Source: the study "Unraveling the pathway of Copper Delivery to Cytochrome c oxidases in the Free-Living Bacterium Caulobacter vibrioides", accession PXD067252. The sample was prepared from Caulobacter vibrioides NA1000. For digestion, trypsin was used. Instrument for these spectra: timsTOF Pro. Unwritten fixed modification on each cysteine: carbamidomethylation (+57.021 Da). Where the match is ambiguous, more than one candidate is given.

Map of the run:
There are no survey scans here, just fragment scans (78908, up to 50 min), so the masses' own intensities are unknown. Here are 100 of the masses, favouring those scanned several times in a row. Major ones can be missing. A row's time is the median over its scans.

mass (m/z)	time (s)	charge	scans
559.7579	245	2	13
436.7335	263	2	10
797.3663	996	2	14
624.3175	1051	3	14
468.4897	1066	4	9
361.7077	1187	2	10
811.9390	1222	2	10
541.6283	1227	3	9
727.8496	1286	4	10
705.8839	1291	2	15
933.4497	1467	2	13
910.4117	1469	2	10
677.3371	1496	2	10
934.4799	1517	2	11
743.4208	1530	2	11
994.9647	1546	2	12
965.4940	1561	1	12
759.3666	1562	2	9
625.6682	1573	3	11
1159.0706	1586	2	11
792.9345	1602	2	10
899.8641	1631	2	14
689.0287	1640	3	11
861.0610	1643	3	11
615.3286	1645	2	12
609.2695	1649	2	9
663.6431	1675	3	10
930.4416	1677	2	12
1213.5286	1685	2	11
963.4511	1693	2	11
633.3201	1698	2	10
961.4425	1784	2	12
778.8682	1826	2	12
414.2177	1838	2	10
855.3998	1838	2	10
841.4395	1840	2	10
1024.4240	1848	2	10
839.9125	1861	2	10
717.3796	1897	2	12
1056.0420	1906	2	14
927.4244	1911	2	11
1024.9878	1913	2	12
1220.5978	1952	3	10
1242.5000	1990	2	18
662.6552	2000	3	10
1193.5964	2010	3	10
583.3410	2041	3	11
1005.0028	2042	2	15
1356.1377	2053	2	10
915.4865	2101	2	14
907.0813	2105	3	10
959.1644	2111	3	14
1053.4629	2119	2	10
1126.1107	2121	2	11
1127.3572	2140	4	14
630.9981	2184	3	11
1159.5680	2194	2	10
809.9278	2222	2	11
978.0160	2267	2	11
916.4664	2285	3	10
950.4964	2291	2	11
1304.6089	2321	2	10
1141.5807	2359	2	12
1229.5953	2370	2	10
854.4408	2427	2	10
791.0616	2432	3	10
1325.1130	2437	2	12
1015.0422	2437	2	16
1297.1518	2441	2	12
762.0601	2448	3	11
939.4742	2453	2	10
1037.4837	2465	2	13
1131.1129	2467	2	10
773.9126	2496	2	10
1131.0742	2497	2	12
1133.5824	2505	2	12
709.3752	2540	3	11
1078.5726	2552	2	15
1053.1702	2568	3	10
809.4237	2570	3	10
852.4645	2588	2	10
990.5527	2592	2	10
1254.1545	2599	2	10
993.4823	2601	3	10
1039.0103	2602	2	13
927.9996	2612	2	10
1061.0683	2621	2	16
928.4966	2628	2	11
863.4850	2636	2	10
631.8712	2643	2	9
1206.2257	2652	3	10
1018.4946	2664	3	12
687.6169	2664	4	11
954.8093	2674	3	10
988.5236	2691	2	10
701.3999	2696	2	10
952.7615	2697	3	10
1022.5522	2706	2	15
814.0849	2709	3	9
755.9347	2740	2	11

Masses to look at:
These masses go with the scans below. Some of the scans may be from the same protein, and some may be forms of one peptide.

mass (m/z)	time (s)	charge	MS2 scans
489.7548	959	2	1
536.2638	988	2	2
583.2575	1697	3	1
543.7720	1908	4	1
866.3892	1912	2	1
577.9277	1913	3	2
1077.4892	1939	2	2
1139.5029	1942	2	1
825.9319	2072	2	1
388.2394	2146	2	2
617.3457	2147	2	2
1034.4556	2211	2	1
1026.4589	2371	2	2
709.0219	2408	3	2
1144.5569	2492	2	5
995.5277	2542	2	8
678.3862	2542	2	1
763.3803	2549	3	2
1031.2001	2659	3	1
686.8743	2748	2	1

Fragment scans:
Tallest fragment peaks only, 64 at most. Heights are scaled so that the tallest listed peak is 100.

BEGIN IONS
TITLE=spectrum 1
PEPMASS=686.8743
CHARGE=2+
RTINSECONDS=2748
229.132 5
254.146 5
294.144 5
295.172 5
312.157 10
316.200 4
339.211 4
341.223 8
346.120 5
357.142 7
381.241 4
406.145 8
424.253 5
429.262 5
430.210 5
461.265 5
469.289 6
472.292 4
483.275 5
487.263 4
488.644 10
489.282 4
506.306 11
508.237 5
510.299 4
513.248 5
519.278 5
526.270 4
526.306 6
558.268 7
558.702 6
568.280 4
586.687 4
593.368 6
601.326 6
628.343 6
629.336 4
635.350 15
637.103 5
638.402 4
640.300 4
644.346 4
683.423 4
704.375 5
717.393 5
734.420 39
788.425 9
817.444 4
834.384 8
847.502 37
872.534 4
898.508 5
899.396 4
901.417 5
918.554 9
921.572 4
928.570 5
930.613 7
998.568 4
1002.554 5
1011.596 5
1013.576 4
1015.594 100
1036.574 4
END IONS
First choice: EDIPALVEAFIR 99%
Peak labels: 1015.594 y9, 734.420 y6, 847.502 y7, 635.350 y5, 506.306 y4, 424.253 y7++, 508.237 b5-H2O, 717.393 y6-NH3, 489.282 y4-NH3, 998.568 y9-NH3

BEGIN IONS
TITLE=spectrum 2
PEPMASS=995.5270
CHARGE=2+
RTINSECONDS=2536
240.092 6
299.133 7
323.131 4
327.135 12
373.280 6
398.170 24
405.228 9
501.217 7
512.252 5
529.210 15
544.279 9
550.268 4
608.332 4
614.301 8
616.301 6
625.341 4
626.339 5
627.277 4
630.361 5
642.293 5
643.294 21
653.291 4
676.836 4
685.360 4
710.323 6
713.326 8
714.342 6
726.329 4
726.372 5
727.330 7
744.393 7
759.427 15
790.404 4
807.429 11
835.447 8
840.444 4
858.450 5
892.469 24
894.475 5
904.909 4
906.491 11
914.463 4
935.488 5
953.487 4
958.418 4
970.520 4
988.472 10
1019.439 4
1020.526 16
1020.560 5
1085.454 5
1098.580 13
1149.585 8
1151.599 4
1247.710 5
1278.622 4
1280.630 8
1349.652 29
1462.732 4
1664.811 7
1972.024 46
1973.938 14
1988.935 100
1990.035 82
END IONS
First choice: QQTVDATLIQGPYGLMVR 90%
Peak labels: 1990.035 prec, 892.469 y8, 1020.526 y9, 1098.580 b10, 405.228 y3, 835.447 y7, 727.330 b7-NH3, 858.450 y16-H2O++, 970.520 b9, 953.487 b9-NH3
Apparently also in the isolation window: YYAMLAEDQFGEAEILK (2+), giving 327.135 b2, 373.280 y3, 398.170 b3, 529.210 b4, 642.293 b5, 759.427 y7, 906.491 y8, 1085.454 b9, 1278.622 y11, 1349.652 y12, 1462.732 y13, 1664.811 y15

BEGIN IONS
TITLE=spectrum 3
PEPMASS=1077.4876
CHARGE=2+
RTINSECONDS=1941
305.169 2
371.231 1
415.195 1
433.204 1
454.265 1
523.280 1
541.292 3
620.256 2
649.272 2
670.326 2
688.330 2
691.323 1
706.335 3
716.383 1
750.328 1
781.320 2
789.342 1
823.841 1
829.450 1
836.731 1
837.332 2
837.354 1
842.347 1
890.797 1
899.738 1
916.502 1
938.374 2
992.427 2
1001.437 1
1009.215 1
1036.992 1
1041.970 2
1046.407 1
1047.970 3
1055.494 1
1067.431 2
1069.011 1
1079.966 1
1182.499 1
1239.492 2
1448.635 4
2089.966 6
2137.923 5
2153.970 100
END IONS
First choice: AVLSTSM(+15.99)PLGNETGMTDEER 90%
Peak labels: 2153.970 prec, 1448.635 y13, 706.335 b7, 541.292 b6-H2O, 938.374 y8, 1067.431 y9, 688.330 b7-H2O, 649.272 y5, 837.332 y7, 1041.970 y19++, 992.427 y18++, 371.231 b4, 433.204 y3, 789.342 y14-H2O++, 415.195 y3-H2O, 454.265 b5-H2O

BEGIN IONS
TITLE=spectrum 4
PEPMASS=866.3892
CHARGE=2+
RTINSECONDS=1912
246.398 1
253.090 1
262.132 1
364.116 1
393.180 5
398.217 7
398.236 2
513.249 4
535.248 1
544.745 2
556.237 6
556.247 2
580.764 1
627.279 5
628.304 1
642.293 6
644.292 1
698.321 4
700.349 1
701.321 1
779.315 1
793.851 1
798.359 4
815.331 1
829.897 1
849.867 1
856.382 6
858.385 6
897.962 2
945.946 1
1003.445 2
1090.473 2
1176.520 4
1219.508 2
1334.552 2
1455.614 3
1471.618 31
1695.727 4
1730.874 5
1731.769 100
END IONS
First choice: FIHDESFGTAAYMDK 99%
Peak labels: 1731.769 prec, 1471.618 y13, 398.217 b3, 856.382 y8, 858.385 b7-H2O, 642.293 b5, 393.180 y3, 627.279 y5, 698.321 y6, 513.249 b4, 1176.520 b11, 1003.445 y9, 1219.508 y11, 556.247 y4, 1090.473 y10, 1334.552 y12

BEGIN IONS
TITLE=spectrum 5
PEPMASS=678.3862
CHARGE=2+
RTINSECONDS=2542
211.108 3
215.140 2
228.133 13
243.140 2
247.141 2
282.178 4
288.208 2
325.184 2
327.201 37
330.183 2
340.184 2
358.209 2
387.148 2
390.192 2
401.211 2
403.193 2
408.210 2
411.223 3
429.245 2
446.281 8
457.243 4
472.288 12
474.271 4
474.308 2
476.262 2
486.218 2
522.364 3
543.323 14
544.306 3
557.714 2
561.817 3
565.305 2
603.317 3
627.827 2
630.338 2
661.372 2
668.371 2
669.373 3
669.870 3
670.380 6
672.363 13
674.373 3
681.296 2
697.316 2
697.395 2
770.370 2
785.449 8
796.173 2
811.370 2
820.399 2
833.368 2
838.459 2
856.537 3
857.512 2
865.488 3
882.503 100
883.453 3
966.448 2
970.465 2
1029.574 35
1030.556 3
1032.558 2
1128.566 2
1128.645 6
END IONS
First choice: LNVFPIEAPSLR 99%
Peak labels: 882.503 y8, 327.201 b3, 1029.574 y9, 543.323 y5, 672.363 y6, 228.133 b2, 472.288 y4, 785.449 y7, 1128.645 y10, 457.243 b4-NH3, 474.271 b4, 669.870 prec-NH3++, 411.223 internal PIEA, 211.108 b2-NH3, 669.373 prec-H2O++, 865.488 y8-NH3, 340.184 internal PIE, 288.208 y2, 358.209 y3-NH3, 247.141 internal VF

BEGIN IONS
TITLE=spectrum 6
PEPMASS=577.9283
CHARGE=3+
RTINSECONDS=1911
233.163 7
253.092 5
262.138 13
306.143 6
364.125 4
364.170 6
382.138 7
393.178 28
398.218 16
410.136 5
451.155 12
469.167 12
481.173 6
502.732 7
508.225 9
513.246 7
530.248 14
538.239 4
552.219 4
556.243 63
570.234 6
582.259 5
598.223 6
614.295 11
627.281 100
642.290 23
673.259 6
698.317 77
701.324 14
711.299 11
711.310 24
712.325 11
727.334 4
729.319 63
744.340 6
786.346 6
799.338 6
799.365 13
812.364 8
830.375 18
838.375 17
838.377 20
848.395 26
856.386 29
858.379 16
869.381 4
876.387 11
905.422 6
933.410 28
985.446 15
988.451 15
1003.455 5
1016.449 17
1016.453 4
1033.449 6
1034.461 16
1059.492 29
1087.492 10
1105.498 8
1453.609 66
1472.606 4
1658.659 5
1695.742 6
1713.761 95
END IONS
Same neutral mass as scan 4, at another charge and at about the same time. Recurring here: scan 4's b4, b5, y3, y4, y5, y6, y8 and y9.
First choice: FIHDESFGTAAYMDK 99%
Peak labels: 627.281 y5, 698.317 y6, 1453.609 y13-H2O, 556.243 y4, 729.319 b6, 856.386 y8, 933.410 b8, 393.178 y3, 848.395 a7, 711.310 b6-H2O, 642.290 b5, 838.377 y8-H2O, 1016.449 b9-H2O, 858.379 b7-H2O, 1034.461 b9, 398.218 b3, 985.446 y9-H2O, 701.324 a6, 799.365 y7, 262.138 y2, 469.167 internal HDES, 614.295 a5, 876.387 b7, 1087.492 b10-H2O, 1105.498 b10, 382.138 internal HDE, 233.163 a2, 513.246 b4, 481.173 internal AYMD, 306.143 internal FGT, 410.136 internal YMD, 253.092 internal HD, 1003.455 y9, 364.125 internal HDE-H2O

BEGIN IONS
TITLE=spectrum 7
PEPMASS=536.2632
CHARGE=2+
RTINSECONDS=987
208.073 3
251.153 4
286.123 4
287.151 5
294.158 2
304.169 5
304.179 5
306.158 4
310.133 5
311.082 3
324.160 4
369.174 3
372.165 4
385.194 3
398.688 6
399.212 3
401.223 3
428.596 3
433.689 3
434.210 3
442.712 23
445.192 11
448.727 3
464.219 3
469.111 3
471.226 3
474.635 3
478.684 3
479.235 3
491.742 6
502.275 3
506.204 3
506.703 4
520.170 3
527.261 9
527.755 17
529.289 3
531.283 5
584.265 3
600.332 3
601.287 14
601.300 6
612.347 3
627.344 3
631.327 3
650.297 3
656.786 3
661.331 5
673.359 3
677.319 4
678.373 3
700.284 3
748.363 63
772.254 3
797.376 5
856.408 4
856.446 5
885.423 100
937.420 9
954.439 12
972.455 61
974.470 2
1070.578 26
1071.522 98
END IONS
First choice: VSHFRPEEA 99%
Peak labels: 885.423 y7, 1071.522 prec, 748.363 y6, 972.455 y8, 527.755 prec-NH3++, 954.439 y8-H2O, 445.192 y4, 527.261 prec-H2O++, 491.742 b8++, 601.300 y5, 304.179 internal FR, 306.158 b3-H2O, 372.165 internal SHF, 627.344 b5, 434.210 y7-H2O++, 471.226 b4, 584.265 y5-NH3

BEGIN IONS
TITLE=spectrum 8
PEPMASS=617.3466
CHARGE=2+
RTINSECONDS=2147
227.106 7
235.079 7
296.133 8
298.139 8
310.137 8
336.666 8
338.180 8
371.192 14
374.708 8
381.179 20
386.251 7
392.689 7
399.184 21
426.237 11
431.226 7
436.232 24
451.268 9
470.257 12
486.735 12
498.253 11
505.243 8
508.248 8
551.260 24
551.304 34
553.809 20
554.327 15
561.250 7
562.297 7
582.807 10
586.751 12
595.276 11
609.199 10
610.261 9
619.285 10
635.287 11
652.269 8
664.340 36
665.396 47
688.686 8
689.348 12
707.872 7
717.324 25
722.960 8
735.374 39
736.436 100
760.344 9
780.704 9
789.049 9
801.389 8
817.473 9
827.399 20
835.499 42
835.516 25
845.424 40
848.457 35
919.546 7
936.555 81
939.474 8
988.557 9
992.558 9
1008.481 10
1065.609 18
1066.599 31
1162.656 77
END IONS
First choice: APETVAITLYR 99%
Peak labels: 736.436 y6, 936.555 y8, 1162.656 y10, 665.396 y5, 835.499 y7, 399.184 b4, 381.179 b4-H2O, 1065.609 y9, 371.192 a4, 470.257 a5, 498.253 b5, 451.268 y3, 298.139 b3, 338.180 y2

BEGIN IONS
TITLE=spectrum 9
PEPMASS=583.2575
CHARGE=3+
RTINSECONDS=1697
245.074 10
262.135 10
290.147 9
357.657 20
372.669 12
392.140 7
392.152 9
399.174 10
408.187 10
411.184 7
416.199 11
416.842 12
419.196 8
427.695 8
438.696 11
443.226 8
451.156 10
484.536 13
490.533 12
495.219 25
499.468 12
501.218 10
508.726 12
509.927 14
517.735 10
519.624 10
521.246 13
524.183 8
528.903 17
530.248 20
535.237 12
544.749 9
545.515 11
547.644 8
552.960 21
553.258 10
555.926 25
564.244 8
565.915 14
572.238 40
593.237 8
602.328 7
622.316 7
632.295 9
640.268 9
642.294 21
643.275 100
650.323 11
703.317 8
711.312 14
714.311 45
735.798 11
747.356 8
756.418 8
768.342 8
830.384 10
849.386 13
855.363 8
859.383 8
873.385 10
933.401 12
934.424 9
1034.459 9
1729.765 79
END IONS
Compared with scan 4, this peptide measures about 15.99 Da heavier. Recurring here: that scan's b5. Shifted by that mass: scan 4's y4 to 572.238, y5 to 643.275, y6 to 714.311.
First choice: FIHDESFGTAAYM(+15.99)DK 99%
Peak labels: 643.275 y5, 714.311 y6, 572.238 y4, 495.219 internal IHDE, 642.294 b5, 357.657 y6++, 711.312 b6-H2O, 508.726 b9-H2O++, 933.401 b8, 735.798 y13-NH3++, 438.696 b7++, 245.074 internal DE, 399.174 y7-H2O++, 262.135 y2, 408.187 y7++, 501.218 y9-H2O++, 553.258 b10++, 517.735 b9++, 392.152 y3-NH3, 1034.459 b9, 544.749 y10-H2O++, 427.695 y8-H2O++, 855.363 y8-NH3

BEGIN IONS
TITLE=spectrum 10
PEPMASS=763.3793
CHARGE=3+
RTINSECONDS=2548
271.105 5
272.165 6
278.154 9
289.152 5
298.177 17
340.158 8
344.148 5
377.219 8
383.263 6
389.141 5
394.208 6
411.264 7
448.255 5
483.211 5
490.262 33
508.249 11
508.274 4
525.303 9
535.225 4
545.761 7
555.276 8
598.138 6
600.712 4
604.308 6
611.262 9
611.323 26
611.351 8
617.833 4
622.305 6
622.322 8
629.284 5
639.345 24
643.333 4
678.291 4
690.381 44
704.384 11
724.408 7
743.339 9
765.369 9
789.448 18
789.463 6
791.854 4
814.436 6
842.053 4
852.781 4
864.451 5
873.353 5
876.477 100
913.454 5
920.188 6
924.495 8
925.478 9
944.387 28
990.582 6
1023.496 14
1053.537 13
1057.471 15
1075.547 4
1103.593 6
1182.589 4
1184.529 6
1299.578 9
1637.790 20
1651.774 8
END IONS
First choice: EEELQDEALQNISVTVSEVR 99%
Peak labels: 876.477 y8, 690.381 y6, 490.262 y4, 944.387 b8, 789.448 y7, 1057.471 b9, 611.262 b5-H2O, 1299.578 b11, 1103.593 y10, 629.284 b5, 483.211 b4-H2O, 873.353 b7

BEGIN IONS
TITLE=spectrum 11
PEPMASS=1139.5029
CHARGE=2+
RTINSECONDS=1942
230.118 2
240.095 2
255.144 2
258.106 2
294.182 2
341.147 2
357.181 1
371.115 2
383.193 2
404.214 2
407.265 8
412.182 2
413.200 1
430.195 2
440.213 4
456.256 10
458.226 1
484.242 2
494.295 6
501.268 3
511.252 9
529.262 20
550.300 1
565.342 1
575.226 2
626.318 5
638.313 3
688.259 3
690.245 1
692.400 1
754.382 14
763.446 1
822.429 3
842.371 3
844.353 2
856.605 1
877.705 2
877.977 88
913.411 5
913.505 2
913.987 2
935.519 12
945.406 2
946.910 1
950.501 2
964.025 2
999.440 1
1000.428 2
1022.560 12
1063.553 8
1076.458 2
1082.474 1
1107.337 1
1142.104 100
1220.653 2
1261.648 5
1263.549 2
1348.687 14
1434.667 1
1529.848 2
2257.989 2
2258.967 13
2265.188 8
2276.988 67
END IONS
First choice: unknown
Part of the spectrum fits: NSADWNGVTANAYAGM(+15.99)AYEQK (2+), giving 404.214 y3, 638.313 y5, 842.371 y7, 844.353 b8, 913.411 y8, 945.406 b9

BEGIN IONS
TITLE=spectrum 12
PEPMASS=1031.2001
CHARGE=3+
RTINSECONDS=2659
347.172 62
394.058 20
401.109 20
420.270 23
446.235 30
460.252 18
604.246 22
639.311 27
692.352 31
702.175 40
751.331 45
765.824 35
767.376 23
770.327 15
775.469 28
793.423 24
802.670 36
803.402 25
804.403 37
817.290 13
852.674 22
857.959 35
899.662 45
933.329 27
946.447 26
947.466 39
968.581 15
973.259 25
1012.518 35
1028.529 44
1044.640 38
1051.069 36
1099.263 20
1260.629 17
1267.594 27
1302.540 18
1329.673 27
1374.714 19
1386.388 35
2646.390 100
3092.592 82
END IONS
First choice: AQFVLDEGMAVVADHPVTNEPAAIIGVAEK 60%; else none of these 40%
Peak labels: 2646.390 y26, 347.172 b3, 1051.069 y21++, 446.235 b4, 803.402 b7, 1260.629 b12, 968.581 y10

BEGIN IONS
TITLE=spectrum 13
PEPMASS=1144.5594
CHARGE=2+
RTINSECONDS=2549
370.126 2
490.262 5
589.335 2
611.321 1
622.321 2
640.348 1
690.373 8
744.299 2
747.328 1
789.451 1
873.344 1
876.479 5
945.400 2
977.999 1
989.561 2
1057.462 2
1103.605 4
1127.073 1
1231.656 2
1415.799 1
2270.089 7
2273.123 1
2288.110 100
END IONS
Same neutral mass as scan 10, at another charge and at about the same time. The peaks in common include scan 10's b7, b9, y4, y6, y7, y8 and y10.
First choice: EEELQDEALQNISVTVSEVR 90%
Peak labels: 2288.110 prec, 690.373 y6, 876.479 y8, 490.262 y4, 1103.605 y10, 989.561 y9, 589.335 y5, 1231.656 y11, 744.299 b6, 370.126 b3-H2O, 1057.462 b9, 873.344 b7, 789.451 y7, 1415.799 y13

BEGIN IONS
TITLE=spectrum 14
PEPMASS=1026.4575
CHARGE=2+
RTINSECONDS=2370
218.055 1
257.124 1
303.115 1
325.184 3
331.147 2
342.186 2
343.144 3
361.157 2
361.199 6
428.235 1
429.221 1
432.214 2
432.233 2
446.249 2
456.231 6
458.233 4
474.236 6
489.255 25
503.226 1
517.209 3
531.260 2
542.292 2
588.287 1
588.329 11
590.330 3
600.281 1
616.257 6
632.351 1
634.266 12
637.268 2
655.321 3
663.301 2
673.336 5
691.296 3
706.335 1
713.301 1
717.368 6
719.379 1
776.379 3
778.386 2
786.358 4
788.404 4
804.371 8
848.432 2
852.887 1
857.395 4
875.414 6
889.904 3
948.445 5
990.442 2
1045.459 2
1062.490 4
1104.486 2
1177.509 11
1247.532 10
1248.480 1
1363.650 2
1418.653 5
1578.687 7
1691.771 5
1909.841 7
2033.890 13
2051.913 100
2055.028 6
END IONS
First choice: AAMSLCGLADNCAEVGAWR 99%
Peak labels: 2051.913 prec, 489.255 y4, 634.266 b6, 588.329 y5, 1177.509 y10, 804.371 b8, 1909.841 y17, 1578.687 y14, 717.368 y6, 616.257 b6-H2O, 456.231 b5-H2O, 875.414 b9, 361.199 y2, 474.236 b5, 948.445 y8, 1691.771 y15, 1418.653 y13, 788.404 y7, 786.358 b8-H2O, 1062.490 y9, 857.395 b9-H2O, 776.379 a8, 889.904 y16++, 343.144 b4-H2O, 691.296 b7, 432.233 y3, 663.301 a7, 1104.486 b11, 990.442 b10, 361.157 b4, 331.147 internal LCG, 1045.459 y9-NH3

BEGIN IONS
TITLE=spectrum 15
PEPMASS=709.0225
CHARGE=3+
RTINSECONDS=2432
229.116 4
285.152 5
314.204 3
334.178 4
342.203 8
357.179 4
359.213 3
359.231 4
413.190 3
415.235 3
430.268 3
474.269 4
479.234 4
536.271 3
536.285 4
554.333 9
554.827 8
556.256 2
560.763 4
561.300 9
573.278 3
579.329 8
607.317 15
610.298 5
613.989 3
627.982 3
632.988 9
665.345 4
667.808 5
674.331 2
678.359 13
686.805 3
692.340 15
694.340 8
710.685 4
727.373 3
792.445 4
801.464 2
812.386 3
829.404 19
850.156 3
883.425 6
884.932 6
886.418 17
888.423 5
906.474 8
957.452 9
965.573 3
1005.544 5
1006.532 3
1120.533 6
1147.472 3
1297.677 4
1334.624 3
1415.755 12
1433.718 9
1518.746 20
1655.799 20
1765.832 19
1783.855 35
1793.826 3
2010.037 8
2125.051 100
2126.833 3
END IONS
First choice: DLIQHAIDVYAGHMSEVAR 99%
Peak labels: 2125.051 prec, 1783.855 y16, 1518.746 y14, 1655.799 y15, 829.404 y7, 1765.832 y16-H2O, 886.418 y8, 692.340 y6, 607.317 b5, 678.359 b6, 561.300 y5, 632.988 y17+++, 957.452 y9, 1433.718 b13, 579.329 a5, 906.474 b8, 342.203 b3, 2010.037 y18, 883.425 y16-H2O++, 1120.533 y10, 1005.544 b9, 610.298 y11++, 667.808 y12++, 474.269 y4, 229.116 b2, 479.234 y9++, 560.763 y10++, 334.178 internal VYA, 314.204 a3, 812.386 y7-NH3, 1334.624 y12, 674.331 y6-H2O

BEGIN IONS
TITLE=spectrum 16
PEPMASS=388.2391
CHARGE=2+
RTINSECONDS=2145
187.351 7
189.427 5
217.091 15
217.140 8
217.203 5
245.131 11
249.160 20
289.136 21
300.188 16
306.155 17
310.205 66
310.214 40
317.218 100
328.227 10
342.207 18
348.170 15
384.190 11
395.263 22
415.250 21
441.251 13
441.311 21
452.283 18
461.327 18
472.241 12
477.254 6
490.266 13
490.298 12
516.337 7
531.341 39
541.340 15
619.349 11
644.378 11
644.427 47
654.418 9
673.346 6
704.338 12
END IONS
First choice: MLTLLGK 85%; else none of these 15%
Peak labels: 317.218 y3, 644.427 y6, 531.341 y5, 441.311 internal LTLL, 300.188 y3-NH3, 441.251 b4-H2O, 245.131 b2, 217.140 a2

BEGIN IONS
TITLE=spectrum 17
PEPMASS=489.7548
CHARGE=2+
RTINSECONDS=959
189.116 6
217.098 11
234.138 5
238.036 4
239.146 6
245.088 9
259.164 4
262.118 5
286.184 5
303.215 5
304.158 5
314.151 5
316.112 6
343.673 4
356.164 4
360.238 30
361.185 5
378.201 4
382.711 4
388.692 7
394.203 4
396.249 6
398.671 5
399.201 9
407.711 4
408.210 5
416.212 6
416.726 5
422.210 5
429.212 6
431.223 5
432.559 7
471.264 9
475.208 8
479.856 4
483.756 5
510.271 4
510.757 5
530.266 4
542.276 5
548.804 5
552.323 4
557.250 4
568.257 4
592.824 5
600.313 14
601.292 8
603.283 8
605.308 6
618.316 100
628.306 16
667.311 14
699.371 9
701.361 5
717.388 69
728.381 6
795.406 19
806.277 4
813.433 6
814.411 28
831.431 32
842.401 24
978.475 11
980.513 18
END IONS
First choice: FNVEEGKR 99%
Peak labels: 618.316 y5, 717.388 y6, 831.431 y7, 360.238 y3, 814.411 y7-NH3, 600.313 y5-H2O, 699.371 y6-H2O, 471.264 y4-H2O, 245.088 b2-NH3, 601.292 y5-NH3, 316.112 internal EEG, 813.433 y7-H2O, 416.212 y7++, 262.118 b2, 303.215 y2, 361.185 b3, 286.184 y2-NH3, 407.711 y7-NH3++

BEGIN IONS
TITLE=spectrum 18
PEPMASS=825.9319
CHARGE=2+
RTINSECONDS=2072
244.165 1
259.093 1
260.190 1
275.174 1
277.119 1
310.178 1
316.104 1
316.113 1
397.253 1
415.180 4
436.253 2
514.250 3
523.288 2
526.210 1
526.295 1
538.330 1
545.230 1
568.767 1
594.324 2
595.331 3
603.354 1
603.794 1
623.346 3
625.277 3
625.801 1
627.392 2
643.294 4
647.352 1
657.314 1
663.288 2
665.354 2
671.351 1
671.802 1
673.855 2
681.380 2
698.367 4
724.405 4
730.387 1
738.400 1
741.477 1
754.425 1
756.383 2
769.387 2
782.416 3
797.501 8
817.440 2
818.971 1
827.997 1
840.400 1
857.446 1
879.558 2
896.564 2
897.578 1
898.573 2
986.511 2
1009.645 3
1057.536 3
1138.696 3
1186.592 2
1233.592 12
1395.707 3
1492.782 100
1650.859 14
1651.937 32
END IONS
First choice: SAPPLGAAFDTPEHIK 99%
Peak labels: 1492.782 y14, 724.405 y6, 698.367 y13++, 1057.536 y9, 1395.707 y13, 623.346 y5, 782.416 y15++, 523.288 b6, 436.253 internal PPLGA, 986.511 y8, 594.324 b7, 665.354 b8, 397.253 y3, 526.295 y4, 647.352 b8-H2O

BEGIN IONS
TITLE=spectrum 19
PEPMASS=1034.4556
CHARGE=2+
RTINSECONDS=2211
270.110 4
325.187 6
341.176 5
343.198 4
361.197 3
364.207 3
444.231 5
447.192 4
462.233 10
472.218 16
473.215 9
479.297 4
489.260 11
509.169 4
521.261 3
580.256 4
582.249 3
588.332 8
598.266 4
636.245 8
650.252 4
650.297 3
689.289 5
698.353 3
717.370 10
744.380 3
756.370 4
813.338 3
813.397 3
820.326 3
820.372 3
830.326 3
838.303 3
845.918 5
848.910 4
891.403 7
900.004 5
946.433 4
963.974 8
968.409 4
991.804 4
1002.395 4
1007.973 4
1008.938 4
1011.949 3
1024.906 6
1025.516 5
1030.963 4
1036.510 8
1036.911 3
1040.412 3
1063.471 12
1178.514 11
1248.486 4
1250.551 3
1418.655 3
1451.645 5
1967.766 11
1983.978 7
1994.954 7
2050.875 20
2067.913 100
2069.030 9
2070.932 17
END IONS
Against scan 14, the neutral mass is about 16.00 Da heavier. Shared peaks include that scan's y2, y4, y5, y6 and y13. Shifted by that mass: that scan's b6 to 650.252, b8 to 820.372, b9 to 891.403.
First choice: AAM(+15.99)SLCGLADNCAEVGAWR 90%
Peak labels: 2067.913 prec, 472.218 b5-H2O, 489.260 y4, 717.370 y6, 588.332 y5, 891.403 b9, 756.370 b8-CH4SO, 650.252 b6, 580.256 y10-H2O++, 361.197 y2, 820.372 b8, 1418.655 y13

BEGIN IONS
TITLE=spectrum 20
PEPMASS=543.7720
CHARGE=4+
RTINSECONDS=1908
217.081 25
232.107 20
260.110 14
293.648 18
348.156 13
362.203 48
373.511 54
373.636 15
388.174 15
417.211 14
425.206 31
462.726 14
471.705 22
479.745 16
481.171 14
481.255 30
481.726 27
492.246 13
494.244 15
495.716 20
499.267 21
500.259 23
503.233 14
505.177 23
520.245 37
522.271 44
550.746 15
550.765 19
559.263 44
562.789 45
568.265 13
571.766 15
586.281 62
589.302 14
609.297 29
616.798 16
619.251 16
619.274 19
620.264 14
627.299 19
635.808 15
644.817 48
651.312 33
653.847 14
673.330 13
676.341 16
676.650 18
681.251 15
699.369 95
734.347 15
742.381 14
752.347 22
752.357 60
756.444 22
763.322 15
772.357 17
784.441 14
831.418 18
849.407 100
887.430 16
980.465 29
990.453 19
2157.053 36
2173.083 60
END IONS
First choice: DGVKGELWAVHGGGFYHSQK 90%
Peak labels: 849.407 y15-H2O++, 699.369 b7, 586.281 b6, 362.203 y3, 644.817 b13-H2O++, 559.263 y10++, 425.206 y7-NH3++, 481.255 y4-H2O, 980.465 y9, 481.726 y9-H2O++, 499.267 y4, 293.648 b6++, 616.798 b12-NH3++, 550.746 y10-NH3++, 635.808 y12-NH3++, 417.211 b12+++, 568.265 b6-H2O, 673.330 b14-H2O++

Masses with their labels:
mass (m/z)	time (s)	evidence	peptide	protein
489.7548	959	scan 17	FNVEEGKR	tacA
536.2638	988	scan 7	VSHFRPEEA	cheE
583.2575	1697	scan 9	FIHDESFGTAAYM(+15.99)DK	rbfA
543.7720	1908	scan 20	DGVKGELWAVHGGGFYHSQK	Cytochrome c domain membrane protein (A0A0H3C9R9)
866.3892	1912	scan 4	FIHDESFGTAAYMDK	rbfA
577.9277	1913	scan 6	FIHDESFGTAAYMDK	rbfA
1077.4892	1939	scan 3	AVLSTSM(+15.99)PLGNETGMTDEER	Cytochrome c domain membrane protein (A0A0H3C9R9)
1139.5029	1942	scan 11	unassigned	-
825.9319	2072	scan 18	SAPPLGAAFDTPEHIK	Cytochrome c domain membrane protein (A0A0H3C9R9)
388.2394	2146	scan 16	MLTLLGK	ArsR family/SAM-dependent transcriptional regulator (A0A0H3C9V6)
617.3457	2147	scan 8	APETVAITLYR	DUF4139 domain-containing protein (A0A0H3C7A5)
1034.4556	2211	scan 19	AAM(+15.99)SLCGLADNCAEVGAWR	cheE
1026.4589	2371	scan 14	AAMSLCGLADNCAEVGAWR	cheE
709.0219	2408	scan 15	DLIQHAIDVYAGHMSEVAR	tacA
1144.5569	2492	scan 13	EEELQDEALQNISVTVSEVR	rbfA
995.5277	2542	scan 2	QQTVDATLIQGPYGLMVR	DUF4139 domain-containing protein (A0A0H3C7A5)
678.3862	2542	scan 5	LNVFPIEAPSLR	tacA
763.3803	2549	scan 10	EEELQDEALQNISVTVSEVR	rbfA
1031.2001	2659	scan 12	AQFVLDEGMAVVADHPVTNEPAAIIGVAEK (uncertain)	Carboxypeptidase S (A0A0H3C6J6), if the peptide is right
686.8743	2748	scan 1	EDIPALVEAFIR	tacA

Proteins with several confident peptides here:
- Scans 1, 5, 15 and 17: 4 peptides of DNA-binding transcriptional regulator NtrC (tacA, A0A0H3CC96). These scans cover residues 305-316, 320-331, 333-340 and 444-462 of its 488 residues.
- Scans 2 and 8: 2 peptides of DUF4139 domain-containing protein (CCNA_01089, A0A0H3C7A5). These scans cover residues 63-73 and 172-189 of its 563 residues.
- Scans 3, 18 and 20: 3 peptides of Cytochrome c domain membrane protein (CCNA_02690, A0A0H3C9R9). These scans cover residues 46-65, 337-352 and 362-381 of its 395 residues.
- Scans 4, 6, 9, 10 and 13: 2 peptides of Ribosome-binding factor A (rbfA, B8GWZ3). These scans cover residues 36-55 and 111-125 of its 149 residues.
- Scans 7, 14 and 19: 2 peptides of CheE protein (cheE, A0A0H3C6W4). These scans cover residues 94-112 and 148-156 of its 156 residues.